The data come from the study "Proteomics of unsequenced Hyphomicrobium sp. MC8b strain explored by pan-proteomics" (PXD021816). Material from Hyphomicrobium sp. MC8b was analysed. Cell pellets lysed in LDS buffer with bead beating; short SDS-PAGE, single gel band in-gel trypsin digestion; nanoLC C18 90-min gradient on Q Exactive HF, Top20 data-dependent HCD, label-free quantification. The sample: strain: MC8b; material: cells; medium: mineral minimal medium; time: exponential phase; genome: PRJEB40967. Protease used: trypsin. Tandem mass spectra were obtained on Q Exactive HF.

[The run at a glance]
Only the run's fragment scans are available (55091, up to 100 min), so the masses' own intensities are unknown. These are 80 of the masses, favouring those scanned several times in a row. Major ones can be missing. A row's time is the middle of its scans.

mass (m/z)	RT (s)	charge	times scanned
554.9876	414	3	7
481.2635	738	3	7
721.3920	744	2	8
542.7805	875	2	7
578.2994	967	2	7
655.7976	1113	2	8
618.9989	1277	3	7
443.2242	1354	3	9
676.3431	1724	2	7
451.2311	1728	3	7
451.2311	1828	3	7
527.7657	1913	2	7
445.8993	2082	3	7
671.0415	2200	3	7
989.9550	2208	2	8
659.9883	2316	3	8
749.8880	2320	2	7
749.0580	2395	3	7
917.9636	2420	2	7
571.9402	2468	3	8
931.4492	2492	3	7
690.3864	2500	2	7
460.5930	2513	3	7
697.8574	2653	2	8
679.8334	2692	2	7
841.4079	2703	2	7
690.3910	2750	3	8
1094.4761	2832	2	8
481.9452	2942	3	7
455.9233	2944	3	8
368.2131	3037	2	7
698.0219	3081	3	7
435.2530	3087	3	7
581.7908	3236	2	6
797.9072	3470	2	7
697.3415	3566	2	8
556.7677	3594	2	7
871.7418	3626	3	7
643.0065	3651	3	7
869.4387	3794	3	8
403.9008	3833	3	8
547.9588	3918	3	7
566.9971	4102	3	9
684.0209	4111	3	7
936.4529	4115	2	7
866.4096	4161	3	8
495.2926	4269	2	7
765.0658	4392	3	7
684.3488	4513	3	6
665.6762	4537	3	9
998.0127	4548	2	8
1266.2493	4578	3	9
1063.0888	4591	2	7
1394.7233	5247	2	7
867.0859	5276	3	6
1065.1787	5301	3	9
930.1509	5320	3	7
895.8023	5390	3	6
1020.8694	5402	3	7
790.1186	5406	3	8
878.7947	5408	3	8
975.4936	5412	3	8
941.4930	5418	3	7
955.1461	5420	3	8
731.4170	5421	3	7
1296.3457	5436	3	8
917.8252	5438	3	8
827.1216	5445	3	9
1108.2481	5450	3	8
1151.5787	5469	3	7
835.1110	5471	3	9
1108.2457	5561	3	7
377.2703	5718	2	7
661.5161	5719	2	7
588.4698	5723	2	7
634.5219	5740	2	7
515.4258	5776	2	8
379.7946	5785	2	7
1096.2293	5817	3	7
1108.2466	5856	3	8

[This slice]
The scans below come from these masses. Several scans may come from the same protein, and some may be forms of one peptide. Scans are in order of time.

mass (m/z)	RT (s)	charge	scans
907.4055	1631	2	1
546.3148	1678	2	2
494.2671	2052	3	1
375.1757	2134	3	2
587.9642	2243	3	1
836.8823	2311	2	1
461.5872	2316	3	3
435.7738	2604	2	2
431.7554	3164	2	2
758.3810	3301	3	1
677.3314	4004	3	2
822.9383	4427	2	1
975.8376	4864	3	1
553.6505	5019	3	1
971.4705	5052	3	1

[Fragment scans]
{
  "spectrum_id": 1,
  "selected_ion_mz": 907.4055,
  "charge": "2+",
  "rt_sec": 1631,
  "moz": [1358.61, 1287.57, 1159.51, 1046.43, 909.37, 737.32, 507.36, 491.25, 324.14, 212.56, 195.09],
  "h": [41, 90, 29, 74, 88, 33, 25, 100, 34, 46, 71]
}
First choice: HGFNAGALHGDMDQTSR
Reliability: very high
Other contenders: none found
From: DEAD-box ATP-dependent RNA helicase RhpA (HYPDE_35323, N0BE01, Hyphomicrobium denitrificans)
Explained peaks:
  491.25 y4
  737.32 y6
  909.37 y8
  1046.43 y9
  1159.51 y10
  1287.57 y12
  1358.61 y13
  195.09 b2
  324.14 b3-H2O

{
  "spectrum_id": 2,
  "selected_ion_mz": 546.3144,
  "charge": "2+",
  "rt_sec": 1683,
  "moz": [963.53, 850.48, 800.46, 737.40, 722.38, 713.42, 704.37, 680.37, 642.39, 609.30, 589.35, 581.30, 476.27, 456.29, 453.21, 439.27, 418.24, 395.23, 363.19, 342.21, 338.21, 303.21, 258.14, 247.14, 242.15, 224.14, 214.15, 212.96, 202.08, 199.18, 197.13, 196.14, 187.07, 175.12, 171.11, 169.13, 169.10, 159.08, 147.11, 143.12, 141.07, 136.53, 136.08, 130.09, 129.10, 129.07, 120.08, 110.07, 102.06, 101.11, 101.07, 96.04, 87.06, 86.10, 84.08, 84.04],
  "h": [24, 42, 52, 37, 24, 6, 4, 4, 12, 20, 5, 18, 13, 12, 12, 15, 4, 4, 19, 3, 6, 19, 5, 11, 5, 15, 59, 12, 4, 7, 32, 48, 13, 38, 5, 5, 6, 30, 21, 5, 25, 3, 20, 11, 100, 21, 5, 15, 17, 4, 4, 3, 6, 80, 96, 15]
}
First choice: QILGVYDRK
Reliability: very high
Other contenders: none found
From: Anthranilate phosphoribosyltransferase (trpD, N0BBS1, Hyphomicrobium denitrificans)
Explained peaks:
  147.11 y1
  303.21 y2
  418.24 y3
  581.30 y4
  680.37 y5
  737.40 y6
  850.48 y7
  242.15 b2
  129.10 y1-H2O
  130.09 y1-NH3
  224.14 b2-H2O
  338.21 b3-NH3
  395.23 b4-NH3
  101.07 a1
  214.15 a2
  84.04 Imm-Q-NH3
  84.08 Imm-K-NH3
  86.10 Imm-L/I
  101.11 Imm-K
  136.08 Imm-Y

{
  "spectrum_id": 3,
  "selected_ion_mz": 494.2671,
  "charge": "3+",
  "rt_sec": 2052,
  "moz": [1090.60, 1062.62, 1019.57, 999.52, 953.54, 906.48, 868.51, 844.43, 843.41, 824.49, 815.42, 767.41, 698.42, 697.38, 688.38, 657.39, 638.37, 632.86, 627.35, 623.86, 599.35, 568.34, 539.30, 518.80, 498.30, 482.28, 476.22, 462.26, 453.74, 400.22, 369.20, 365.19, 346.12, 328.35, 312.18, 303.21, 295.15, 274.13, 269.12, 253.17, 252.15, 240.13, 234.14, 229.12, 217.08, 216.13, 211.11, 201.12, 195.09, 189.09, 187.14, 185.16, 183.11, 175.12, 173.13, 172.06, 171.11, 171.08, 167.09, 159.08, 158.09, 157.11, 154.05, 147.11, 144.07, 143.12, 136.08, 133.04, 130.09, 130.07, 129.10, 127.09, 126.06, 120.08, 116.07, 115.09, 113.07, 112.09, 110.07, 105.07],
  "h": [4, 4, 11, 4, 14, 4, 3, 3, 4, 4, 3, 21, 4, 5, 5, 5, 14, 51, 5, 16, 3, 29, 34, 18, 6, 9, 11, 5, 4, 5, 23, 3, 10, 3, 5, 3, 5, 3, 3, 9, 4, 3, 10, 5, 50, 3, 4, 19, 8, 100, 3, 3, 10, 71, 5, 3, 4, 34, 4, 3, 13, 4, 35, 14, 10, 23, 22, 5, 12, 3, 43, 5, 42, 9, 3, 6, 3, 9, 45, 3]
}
First choice: SEEVLREVGLGHR
Reliability: very high
Other contenders: none found
From: Putative ABC transport system ATP-binding protein (SAMN04488557_2895, A0A1I7NQP1, Hyphomicrobium facile)
Explained peaks:
  175.12 y1
  312.18 y2
  369.20 y3
  482.28 y4
  539.30 y5
  638.37 y6
  767.41 y7
  462.26 y8²⁺
  518.80 y9²⁺
  568.34 y10²⁺
  632.86 y11²⁺
  697.38 y12²⁺
  217.08 b2
  346.12 b3
  843.41 b7
  999.52 b9
  157.11 y1-H2O
  158.09 y1-NH3
  295.15 y2-NH3
  906.48 y8-NH3
  453.74 y8-NH3²⁺
  1019.57 y9-NH3
  623.86 y11-H2O²⁺
  688.38 y12-H2O²⁺
  189.09 a2
  815.42 a7
  143.12 int. GL-CO
  167.09 int. GH-CO
  171.11 int. GL
  195.09 int. GH
  201.12 int. EV-CO
  211.11 int. EV-H2O
  229.12 int. EV
  498.30 int. EVLR
  110.07 Imm-H
  112.09 Imm-R-NH3

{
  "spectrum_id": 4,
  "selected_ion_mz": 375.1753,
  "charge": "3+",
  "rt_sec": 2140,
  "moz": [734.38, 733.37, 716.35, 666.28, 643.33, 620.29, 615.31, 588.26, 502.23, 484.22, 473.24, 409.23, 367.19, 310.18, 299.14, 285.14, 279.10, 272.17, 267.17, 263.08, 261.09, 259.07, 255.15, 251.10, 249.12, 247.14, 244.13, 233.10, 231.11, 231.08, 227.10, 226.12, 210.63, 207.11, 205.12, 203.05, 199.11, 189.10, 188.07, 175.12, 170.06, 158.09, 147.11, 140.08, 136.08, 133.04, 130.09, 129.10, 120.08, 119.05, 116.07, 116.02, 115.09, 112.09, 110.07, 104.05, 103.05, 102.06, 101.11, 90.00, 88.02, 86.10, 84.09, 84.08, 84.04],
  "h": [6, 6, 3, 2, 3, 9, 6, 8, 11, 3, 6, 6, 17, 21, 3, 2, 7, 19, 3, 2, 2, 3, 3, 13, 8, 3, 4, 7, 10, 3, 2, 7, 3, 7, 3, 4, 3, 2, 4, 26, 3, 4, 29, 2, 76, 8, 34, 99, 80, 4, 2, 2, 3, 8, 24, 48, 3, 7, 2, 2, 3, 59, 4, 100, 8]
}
First choice: MEFKDYYK
Reliability: very high
Other contenders: none found
From: Curved DNA-binding protein (SAMN04488557_2717, A0A1I7NQ40, Hyphomicrobium facile)
Explained peaks:
  147.11 y1
  310.18 y2
  473.24 y3
  588.26 y4
  716.35 y5
  261.09 b2
  129.10 y1-H2O
  130.09 y1-NH3
  233.10 a2
  84.04 Imm-E-H2O
  84.08 Imm-K-NH3
  101.11 Imm-K
  102.06 Imm-E
  104.05 Imm-M
  120.08 Imm-F
  136.08 Imm-Y

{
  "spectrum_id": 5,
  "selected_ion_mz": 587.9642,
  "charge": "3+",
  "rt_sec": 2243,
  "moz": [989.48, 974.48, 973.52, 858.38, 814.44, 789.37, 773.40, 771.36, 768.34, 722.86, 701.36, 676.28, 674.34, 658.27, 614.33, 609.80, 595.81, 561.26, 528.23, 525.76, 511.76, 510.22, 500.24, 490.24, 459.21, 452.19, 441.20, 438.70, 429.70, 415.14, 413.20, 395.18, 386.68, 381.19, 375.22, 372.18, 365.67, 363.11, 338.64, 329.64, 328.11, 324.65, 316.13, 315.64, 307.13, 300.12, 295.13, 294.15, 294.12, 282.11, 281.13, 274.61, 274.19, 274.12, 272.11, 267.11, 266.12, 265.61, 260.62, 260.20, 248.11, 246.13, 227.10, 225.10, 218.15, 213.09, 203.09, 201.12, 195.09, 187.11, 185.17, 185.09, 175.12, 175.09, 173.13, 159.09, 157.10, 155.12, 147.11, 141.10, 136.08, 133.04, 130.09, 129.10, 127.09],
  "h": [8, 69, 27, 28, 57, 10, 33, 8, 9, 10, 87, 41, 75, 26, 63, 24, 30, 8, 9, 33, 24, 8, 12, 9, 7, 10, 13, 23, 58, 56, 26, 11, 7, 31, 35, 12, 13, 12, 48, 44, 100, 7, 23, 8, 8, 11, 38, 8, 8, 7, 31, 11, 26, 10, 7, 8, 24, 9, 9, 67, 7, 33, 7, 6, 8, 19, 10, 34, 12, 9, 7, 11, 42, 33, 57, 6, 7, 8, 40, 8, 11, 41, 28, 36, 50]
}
First choice: AGHEGHSISLVSPDDLK
Reliability: very high
Other contenders: none found
From: a variant or close relative of DEAD-box ATP-dependent RNA helicase RhpA (HYPDE_35323, N0BE01, Hyphomicrobium denitrificans)
Explained peaks:
  147.11 y1
  260.20 y2
  375.22 y3
  490.24 y4
  294.15 y5²⁺
  674.34 y6
  773.40 y7
  973.52 y9
  266.12 b3
  452.19 b5
  295.13 b6²⁺
  676.28 b7
  338.64 b7²⁺
  789.37 b8
  395.18 b8²⁺
  438.70 b9²⁺
  989.48 b10
  129.10 y1-H2O
  130.09 y1-NH3
  248.11 b3-H2O
  658.27 b7-H2O
  329.64 b7-H2O²⁺
  771.36 b8-H2O
  858.38 b9-H2O
  429.70 b9-H2O²⁺
  282.11 int. SPD-H2O
  300.12 int. SPD
  328.11 int. PDD
  415.14 int. SPDD
  441.20 int. PDDL

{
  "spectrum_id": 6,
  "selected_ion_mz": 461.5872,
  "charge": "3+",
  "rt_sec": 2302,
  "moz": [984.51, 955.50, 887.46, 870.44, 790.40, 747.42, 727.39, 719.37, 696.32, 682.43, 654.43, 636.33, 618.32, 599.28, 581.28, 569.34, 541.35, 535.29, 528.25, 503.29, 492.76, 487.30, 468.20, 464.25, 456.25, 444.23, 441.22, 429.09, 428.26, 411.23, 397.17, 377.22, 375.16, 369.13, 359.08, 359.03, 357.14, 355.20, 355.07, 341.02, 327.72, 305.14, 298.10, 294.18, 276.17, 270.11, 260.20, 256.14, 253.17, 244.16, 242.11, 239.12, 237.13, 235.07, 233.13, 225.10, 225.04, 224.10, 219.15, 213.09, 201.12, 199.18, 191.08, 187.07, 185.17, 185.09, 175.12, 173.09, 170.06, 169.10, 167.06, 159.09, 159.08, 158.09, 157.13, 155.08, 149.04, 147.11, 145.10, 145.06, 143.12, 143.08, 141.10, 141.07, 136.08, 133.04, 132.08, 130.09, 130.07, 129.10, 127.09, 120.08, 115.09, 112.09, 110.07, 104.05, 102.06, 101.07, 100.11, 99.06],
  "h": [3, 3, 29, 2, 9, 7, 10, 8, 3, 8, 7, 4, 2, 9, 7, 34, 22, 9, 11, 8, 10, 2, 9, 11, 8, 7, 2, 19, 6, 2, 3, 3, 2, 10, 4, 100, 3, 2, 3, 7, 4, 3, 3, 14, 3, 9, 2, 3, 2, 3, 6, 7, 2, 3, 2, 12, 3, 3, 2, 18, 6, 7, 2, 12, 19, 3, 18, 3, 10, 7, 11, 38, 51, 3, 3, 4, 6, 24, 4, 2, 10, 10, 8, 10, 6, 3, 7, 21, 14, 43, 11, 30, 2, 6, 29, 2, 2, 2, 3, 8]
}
First choice: IVWPPATN(deam)EKAR
Reliability: high
Other contenders: IIRGELTASM(ox)FK via the M+1 peak [very low]
Another sequence also explains some of the peaks.
From: Curved DNA-binding protein (SAMN04488557_2717, A0A1I7NQ40, Hyphomicrobium facile)
Explained peaks for the first candidate:
  175.12 y1
  503.29 y4
  618.32 y5
  719.37 y6
  790.40 y7
  887.46 y8
  444.23 y8²⁺
  984.51 y9
  492.76 y9²⁺
  158.09 y1-NH3
  870.44 y8-NH3
  747.42 b7-H2O
  185.17 a2
  102.06 Imm-E
  112.09 Imm-R-NH3
  159.09 Imm-W

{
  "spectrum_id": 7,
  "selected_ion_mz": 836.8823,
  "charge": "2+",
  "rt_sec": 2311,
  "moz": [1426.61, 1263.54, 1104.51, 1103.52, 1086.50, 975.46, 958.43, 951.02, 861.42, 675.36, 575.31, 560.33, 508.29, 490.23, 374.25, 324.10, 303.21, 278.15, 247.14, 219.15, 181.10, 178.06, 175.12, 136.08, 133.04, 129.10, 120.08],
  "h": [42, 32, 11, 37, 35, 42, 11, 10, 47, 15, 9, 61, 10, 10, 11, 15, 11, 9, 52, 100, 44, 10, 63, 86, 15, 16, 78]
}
First choice: FVYC(cam)QNGEDWAKR
Reliability: very high
Other contenders: none found
From: DEAD-box ATP-dependent RNA helicase RhpA (HYPDE_35323, N0BE01, Hyphomicrobium denitrificans)
Explained peaks:
  175.12 y1
  303.21 y2
  374.25 y3
  560.33 y4
  675.36 y5
  861.42 y7
  975.46 y8
  1103.52 y9
  1263.54 y10
  1426.61 y11
  247.14 b2
  958.43 y8-NH3
  1086.50 y9-NH3
  219.15 a2
  324.10 int. YC(cam)
  120.08 Imm-F
  133.04 Imm-C(cam)
  136.08 Imm-Y

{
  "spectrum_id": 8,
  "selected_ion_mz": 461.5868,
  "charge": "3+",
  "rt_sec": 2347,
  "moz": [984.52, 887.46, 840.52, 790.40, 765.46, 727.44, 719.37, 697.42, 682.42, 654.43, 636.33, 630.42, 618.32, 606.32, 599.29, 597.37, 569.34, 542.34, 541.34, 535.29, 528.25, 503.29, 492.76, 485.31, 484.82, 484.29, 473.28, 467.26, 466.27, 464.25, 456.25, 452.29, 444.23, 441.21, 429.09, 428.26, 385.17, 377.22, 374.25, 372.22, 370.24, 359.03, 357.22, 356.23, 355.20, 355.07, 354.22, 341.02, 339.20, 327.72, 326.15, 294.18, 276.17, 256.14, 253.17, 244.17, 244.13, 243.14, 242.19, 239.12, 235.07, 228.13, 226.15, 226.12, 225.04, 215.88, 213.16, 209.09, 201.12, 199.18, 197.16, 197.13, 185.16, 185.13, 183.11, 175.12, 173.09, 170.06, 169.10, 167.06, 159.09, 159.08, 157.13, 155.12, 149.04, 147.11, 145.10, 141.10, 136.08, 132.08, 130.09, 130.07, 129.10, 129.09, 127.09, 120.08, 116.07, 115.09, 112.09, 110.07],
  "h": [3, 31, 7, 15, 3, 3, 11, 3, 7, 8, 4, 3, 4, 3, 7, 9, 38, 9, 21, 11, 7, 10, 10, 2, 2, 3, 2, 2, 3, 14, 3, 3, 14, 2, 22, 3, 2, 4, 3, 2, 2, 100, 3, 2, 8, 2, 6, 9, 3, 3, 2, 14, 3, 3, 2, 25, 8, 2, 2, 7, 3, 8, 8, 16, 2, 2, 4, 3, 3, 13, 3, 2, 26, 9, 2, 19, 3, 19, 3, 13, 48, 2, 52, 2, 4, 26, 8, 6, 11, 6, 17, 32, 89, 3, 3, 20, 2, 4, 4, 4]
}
Same precursor as scan 6. The peaks in common include that scan's y4, y5, y6, y7, y8, y8²⁺, y9 and y9²⁺.
First choice: IVWPPATN(deam)EKAR
Reliability: very high
Other contenders: none found
From: Curved DNA-binding protein (SAMN04488557_2717, A0A1I7NQ40, Hyphomicrobium facile)
Explained peaks:
  175.12 y1
  374.25 y3
  503.29 y4
  618.32 y5
  719.37 y6
  790.40 y7
  887.46 y8
  444.23 y8²⁺
  984.52 y9
  492.76 y9²⁺
  213.16 b2
  243.14 y4-H2O²⁺
  185.16 a2
  112.09 Imm-R-NH3
  159.09 Imm-W

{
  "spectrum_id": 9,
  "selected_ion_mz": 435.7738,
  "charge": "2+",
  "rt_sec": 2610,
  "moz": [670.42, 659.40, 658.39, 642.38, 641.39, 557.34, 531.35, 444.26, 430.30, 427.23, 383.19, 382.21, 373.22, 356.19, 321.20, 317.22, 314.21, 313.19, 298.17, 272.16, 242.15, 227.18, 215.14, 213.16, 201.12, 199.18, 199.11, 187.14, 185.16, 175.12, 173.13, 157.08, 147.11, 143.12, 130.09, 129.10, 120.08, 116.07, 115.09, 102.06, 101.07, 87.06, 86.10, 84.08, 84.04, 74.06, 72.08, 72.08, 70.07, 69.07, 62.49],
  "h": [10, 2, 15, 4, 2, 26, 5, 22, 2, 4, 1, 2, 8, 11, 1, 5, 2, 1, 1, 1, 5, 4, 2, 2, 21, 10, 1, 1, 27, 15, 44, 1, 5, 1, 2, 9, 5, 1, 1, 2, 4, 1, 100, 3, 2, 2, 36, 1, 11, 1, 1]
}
First choice: SLILAPTR
Reliability: very high
Other contenders: none found
From: DEAD-box ATP-dependent RNA helicase RhpA (HYPDE_35323, N0BE01, Hyphomicrobium denitrificans)
Explained peaks:
  175.12 y1
  373.22 y3
  444.26 y4
  557.34 y5
  670.42 y6
  201.12 b2
  314.21 b3
  356.19 y3-NH3
  427.23 y4-NH3
  173.13 a2
  199.11 int. PT
  199.18 int. LI-CO
  227.18 int. LI
  70.07 Imm-P
  74.06 Imm-T
  86.10 Imm-L/I

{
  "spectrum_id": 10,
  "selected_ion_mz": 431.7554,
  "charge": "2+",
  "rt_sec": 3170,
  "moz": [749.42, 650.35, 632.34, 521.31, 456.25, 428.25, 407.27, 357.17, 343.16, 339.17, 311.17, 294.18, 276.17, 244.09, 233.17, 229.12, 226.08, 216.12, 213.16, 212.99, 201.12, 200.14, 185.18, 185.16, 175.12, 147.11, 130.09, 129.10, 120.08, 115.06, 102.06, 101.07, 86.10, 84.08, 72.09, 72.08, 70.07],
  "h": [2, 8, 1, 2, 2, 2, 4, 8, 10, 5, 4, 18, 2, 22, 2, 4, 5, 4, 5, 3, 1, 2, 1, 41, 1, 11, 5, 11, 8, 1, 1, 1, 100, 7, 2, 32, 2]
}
First choice: LVDQFLK
Reliability: very low
Other contenders: LVDQLFK [very low]
The peaks leave doubt about the order of one residue pair.
From: DEAD-box ATP-dependent RNA helicase RhpA (HYPDE_35323, N0BE01, Hyphomicrobium denitrificans), if the peptide is right
Explained peaks for the first candidate:
  147.11 y1
  407.27 y3
  650.35 y5
  749.42 y6
  213.16 b2
  456.25 b4
  129.10 y1-H2O
  130.09 y1-NH3
  632.34 y5-H2O
  185.16 a2
  428.25 a4
  244.09 int. DQ
  343.16 int. VDQ
  72.08 Imm-V
  84.08 Imm-K-NH3
  86.10 Imm-L/I
  101.07 Imm-Q
  120.08 Imm-F

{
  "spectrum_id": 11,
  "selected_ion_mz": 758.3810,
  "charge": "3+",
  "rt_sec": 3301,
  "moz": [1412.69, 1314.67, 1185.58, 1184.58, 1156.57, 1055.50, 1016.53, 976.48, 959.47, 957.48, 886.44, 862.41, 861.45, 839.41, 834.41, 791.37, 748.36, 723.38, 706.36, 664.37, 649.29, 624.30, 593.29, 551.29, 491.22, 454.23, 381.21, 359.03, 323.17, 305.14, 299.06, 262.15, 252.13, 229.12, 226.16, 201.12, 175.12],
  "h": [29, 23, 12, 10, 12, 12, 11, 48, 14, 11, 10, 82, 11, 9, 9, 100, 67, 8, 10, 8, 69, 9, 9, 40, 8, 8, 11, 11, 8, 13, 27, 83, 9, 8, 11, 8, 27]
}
First choice: GRM(ox)TTVD(me)APPGAIDIVGTGGDSR
Reliability: low
Other contenders: GR(me)M(ox)TTVDAPPGAIDIVGTGGDSR [very low]
The peaks do not settle the modification site.
From: Anthranilate phosphoribosyltransferase (trpD, N0BBS1, Hyphomicrobium denitrificans)
Explained peaks for the first candidate:
  175.12 y1
  262.15 y2
  491.22 y5
  649.29 y7
  748.36 y8
  861.45 y9
  976.48 y10
  1314.67 y14
  706.36 y15²⁺
  791.37 b7
  862.41 b8
  959.47 b9
  1184.58 b12
  1412.69 b14
  1156.57 a12
  201.12 int. TV
  229.12 int. VD(me)
  252.13 int. PPG
  323.17 int. APPG
  454.23 int. PGAID
  551.29 int. PPGAID
  1185.58 b12 M+1

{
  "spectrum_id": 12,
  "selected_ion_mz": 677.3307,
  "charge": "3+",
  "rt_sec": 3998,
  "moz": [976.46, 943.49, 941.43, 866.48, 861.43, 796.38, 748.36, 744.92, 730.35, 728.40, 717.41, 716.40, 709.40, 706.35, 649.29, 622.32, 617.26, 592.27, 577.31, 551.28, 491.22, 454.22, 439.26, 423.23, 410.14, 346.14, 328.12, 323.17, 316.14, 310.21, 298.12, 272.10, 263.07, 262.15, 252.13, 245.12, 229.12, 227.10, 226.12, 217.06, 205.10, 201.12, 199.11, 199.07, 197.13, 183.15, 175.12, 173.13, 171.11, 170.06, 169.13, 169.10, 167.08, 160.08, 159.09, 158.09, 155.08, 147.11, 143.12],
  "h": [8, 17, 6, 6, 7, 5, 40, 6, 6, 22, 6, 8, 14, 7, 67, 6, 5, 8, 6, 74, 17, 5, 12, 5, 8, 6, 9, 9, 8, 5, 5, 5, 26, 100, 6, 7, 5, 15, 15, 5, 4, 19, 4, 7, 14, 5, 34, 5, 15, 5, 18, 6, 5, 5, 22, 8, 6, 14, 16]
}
First choice: MTTVDAPPGAIDIVGTGGDSR
Reliability: very high
Other contenders: none found
From: Anthranilate phosphoribosyltransferase (trpD, N0BBS1, Hyphomicrobium denitrificans)
Explained peaks:
  175.12 y1
  262.15 y2
  491.22 y5
  592.27 y6
  649.29 y7
  748.36 y8
  861.43 y9
  976.46 y10
  706.35 y15²⁺
  941.43 b10
  158.09 y1-NH3
  245.12 y2-NH3
  730.35 y8-H2O
  316.14 b3-H2O
  205.10 a2
  155.08 int. PG
  169.10 int. AP
  173.13 int. TV-CO
  201.12 int. TV
  226.12 int. PGA
  229.12 int. ID
  252.13 int. PPG
  323.17 int. APPG
  454.22 int. PGAID
  551.28 int. PPGAID

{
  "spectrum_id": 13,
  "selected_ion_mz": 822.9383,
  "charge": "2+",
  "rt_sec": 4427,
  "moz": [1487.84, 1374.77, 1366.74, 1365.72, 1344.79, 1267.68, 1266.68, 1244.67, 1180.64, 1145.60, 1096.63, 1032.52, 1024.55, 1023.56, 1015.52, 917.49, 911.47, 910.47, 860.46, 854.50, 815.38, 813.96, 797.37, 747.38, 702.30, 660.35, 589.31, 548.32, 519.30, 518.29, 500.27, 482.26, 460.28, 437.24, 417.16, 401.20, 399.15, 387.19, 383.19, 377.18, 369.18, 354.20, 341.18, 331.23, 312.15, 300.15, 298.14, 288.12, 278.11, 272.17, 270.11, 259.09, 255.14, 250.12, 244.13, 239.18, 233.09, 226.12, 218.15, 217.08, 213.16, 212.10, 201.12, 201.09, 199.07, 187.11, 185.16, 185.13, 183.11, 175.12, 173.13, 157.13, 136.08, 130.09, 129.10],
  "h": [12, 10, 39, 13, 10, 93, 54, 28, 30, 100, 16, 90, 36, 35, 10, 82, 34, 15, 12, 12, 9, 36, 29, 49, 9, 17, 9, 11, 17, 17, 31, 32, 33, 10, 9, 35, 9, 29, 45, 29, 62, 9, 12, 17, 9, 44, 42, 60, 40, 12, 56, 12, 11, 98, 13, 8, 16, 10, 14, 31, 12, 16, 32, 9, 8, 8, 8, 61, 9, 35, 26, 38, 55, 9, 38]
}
First choice: no peptide assigned

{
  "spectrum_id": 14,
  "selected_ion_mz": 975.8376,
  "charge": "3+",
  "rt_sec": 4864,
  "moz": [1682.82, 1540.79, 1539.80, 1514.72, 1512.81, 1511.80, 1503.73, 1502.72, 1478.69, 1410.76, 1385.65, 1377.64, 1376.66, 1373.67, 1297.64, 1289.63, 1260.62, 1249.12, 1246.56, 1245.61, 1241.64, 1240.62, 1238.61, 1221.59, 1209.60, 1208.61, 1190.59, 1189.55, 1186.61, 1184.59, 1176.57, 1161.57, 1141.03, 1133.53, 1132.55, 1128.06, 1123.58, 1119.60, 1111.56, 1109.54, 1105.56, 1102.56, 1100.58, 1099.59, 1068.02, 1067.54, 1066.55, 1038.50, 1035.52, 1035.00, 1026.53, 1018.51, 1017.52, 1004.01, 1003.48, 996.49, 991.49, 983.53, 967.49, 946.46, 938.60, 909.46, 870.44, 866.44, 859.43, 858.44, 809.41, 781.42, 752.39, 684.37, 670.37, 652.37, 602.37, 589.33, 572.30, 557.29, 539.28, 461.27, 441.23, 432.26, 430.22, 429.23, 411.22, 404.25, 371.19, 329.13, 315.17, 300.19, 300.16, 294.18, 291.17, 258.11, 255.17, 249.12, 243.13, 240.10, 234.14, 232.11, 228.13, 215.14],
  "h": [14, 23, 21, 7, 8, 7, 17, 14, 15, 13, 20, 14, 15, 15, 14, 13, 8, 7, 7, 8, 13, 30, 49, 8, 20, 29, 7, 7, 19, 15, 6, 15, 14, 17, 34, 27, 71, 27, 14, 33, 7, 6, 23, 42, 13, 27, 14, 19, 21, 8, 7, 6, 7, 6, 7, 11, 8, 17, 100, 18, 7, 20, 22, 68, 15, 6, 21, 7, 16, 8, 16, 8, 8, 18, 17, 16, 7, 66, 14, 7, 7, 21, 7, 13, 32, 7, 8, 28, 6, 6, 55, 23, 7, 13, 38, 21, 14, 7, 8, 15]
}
First choice: SVIEQLWSRPTLEFN(deam)GVTGGYQGIGSK via the M+1 peak
Reliability: high
Other contenders: none found
Explained peaks:
  234.14 y2
  291.17 y3
  404.25 y4
  461.27 y5
  589.33 y6
  752.39 y7
  809.41 y8
  866.44 y9
  967.49 y10
  1066.55 y11
  1123.58 y12
  1238.61 y13
  1385.65 y14
  1514.72 y15
  991.49 y19²⁺
  1035.00 y20²⁺
  1128.06 y21²⁺
  1184.59 y22²⁺
  300.19 b3
  429.23 b4
  557.29 b5
  670.37 b6
  1099.59 b9
  1410.76 b12
  1539.80 b13
  572.30 y6-NH3
  1105.56 y12-H2O
  1221.59 y13-NH3
  411.22 b4-H2O
  539.28 b5-H2O
  652.37 b6-H2O
  215.14 int. TL
  228.13 int. GIG
  240.10 int. EQ-H2O
  243.13 int. IE
  258.11 int. EQ
  315.17 int. GVTG
  371.19 int. IEQ
  430.22 int. WSR
  441.23 int. PTLE

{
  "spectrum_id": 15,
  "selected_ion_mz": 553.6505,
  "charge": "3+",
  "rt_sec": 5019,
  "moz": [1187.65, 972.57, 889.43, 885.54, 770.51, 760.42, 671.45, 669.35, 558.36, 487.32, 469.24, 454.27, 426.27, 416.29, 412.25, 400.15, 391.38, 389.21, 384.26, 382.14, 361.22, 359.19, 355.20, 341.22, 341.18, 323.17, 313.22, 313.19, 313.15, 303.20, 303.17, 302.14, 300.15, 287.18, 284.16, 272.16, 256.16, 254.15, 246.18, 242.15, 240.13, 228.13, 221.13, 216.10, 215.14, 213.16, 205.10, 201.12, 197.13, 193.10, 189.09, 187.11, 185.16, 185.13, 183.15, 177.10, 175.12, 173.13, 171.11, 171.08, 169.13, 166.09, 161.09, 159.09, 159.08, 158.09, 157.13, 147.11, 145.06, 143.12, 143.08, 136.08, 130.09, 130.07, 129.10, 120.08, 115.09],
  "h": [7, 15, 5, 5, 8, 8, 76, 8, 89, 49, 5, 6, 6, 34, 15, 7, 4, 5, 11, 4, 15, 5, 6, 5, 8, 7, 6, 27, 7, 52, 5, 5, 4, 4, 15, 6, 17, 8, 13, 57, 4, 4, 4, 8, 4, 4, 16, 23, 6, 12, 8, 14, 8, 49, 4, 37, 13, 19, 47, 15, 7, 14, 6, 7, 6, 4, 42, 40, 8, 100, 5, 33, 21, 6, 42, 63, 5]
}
First choice: AVTSLSGASDVLAALGVK
Reliability: very high
Other contenders: none found
From: Anthranilate phosphoribosyltransferase (trpD, N0BBS1, Hyphomicrobium denitrificans)
Explained peaks:
  147.11 y1
  246.18 y2
  303.20 y3
  416.29 y4
  487.32 y5
  558.36 y6
  671.45 y7
  770.51 y8
  885.54 y9
  972.57 y10
  171.11 b2
  272.16 b3
  359.19 b4
  889.43 b10
  129.10 y1-H2O
  130.09 y1-NH3
  254.15 b3-H2O
  341.18 b4-H2O
  454.27 b5-H2O
  669.35 b8-H2O
  143.12 a2
  115.09 int. AA-CO
  143.08 int. AA
  145.06 int. SG
  157.13 int. LA-CO
  159.08 int. AS
  161.09 int. TS-CO
  171.08 int. TS-H2O
  173.13 int. VT-CO
  185.13 int. LA
  185.16 int. VL-CO
  189.09 int. TS
  201.12 int. VT
  213.16 int. VL
  216.10 int. SGA
  242.15 int. ALG
  256.16 int. LAA
  302.14 int. SDV
  313.19 int. AALG
  341.22 int. ALGV

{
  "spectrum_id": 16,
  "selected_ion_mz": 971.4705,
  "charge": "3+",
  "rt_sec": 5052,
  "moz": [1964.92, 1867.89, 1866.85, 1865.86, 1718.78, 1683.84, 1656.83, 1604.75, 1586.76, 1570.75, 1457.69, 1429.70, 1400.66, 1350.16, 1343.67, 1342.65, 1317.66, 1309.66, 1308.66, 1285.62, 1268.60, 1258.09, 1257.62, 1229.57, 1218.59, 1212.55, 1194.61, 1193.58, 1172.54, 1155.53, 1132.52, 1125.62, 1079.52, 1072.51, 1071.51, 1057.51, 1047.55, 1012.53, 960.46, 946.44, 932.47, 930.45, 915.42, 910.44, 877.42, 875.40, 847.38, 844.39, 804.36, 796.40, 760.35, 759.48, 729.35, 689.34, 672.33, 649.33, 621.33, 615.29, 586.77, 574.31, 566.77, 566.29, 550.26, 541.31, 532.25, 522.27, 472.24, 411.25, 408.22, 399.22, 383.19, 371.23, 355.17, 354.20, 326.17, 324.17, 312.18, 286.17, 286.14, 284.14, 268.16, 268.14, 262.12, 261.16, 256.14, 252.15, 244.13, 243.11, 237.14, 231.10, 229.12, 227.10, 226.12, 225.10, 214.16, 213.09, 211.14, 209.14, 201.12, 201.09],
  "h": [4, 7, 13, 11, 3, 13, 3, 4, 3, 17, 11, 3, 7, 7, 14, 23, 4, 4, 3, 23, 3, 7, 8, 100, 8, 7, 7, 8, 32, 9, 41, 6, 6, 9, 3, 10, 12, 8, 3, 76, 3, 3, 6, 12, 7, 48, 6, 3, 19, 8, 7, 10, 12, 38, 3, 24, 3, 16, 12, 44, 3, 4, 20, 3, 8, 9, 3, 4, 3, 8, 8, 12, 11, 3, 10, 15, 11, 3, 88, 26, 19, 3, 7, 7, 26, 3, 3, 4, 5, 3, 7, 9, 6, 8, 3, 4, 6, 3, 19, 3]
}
First choice: GLDIPEVSHVFNFDLPWAADDYVHR
Reliability: very high
Other contenders: none found
From: a variant or close relative of DEAD-box ATP-dependent RNA helicase RhpA (HYPDE_35323, N0BE01, Hyphomicrobium denitrificans)
Explained peaks:
  312.18 y2
  411.25 y3
  574.31 y4
  689.34 y5
  804.36 y6
  875.40 y7
  946.44 y8
  1132.52 y9
  566.77 y9²⁺
  1229.57 y10
  615.29 y10²⁺
  1342.65 y11
  1457.69 y12
  729.35 y12²⁺
  1604.75 y13
  1718.78 y14
  1865.86 y15
  1964.92 y16
  286.14 b3
  399.22 b4
  1047.55 b10
  1194.61 b11
  1308.66 b12
  1570.75 b14
  1683.84 b15
  1212.55 y10-NH3
  1586.76 y13-H2O
  930.45 b9-H2O
  371.23 a4
  201.12 int. LD-CO
  209.14 int. HV-CO
  211.14 int. IP
  225.10 int. SH
  227.10 int. PE
  229.12 int. LD
  237.14 int. HV
  256.14 int. PW-CO
  262.12 int. FN
  284.14 int. PW
  324.17 int. VSH
  326.17 int. DIP
  355.17 int. PWA
  550.26 int. PEVSH
  649.33 int. PEVSHV
  1309.66 b12 M+1
  1866.85 y15 M+1

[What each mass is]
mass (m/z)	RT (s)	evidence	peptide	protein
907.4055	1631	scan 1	HGFNAGALHGDMDQTSR	DEAD-box ATP-dependent RNA helicase RhpA (N0BE01)
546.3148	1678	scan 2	QILGVYDRK	trpD
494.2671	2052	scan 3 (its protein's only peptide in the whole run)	SEEVLREVGLGHR	Putative ABC transport system ATP-binding protein (A0A1I7NQP1) (rests on one peptide)
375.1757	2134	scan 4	MEFKDYYK	Curved DNA-binding protein (A0A1I7NQ40)
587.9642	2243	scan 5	AGHEGHSISLVSPDDLK	a variant or close relative of DEAD-box ATP-dependent RNA helicase RhpA (N0BE01)
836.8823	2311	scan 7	FVYC(cam)QNGEDWAKR	DEAD-box ATP-dependent RNA helicase RhpA (N0BE01)
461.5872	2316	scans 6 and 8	IVWPPATN(deam)EKAR	Curved DNA-binding protein (A0A1I7NQ40)
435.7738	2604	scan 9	SLILAPTR	DEAD-box ATP-dependent RNA helicase RhpA (N0BE01)
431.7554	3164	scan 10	LVDQFLK (only a guess)	DEAD-box ATP-dependent RNA helicase RhpA (N0BE01), if the peptide is right
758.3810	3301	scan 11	GRM(ox)TTVD(me)APPGAIDIVGTGGDSR (site uncertain)	trpD
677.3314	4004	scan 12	MTTVDAPPGAIDIVGTGGDSR	trpD
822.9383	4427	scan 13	unknown	-
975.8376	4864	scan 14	SVIEQLWSRPTLEFN(deam)GVTGGYQGIGSK via the M+1 peak	-
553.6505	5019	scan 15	AVTSLSGASDVLAALGVK	trpD
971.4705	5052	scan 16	GLDIPEVSHVFNFDLPWAADDYVHR	a variant or close relative of DEAD-box ATP-dependent RNA helicase RhpA (N0BE01)

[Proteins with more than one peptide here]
- Scans 1, 5, 7, 9 and 16: 5 peptides of DEAD-box ATP-dependent RNA helicase RhpA (HYPDE_35323, N0BE01, Hyphomicrobium denitrificans) or of its close relatives. Scan 10 may belong here too.
- Scans 2, 11, 12 and 15: 4 peptides of Anthranilate phosphoribosyltransferase (trpD, N0BBS1, Hyphomicrobium denitrificans). These scans cover residues 78-100, 127-144 and 204-212 of its 352 residues.
- Scans 4, 6 and 8: 2 peptides of Curved DNA-binding protein (SAMN04488557_2717, A0A1I7NQ40, Hyphomicrobium facile). These scans cover residues 1-8 and 281-292 of its 312 residues.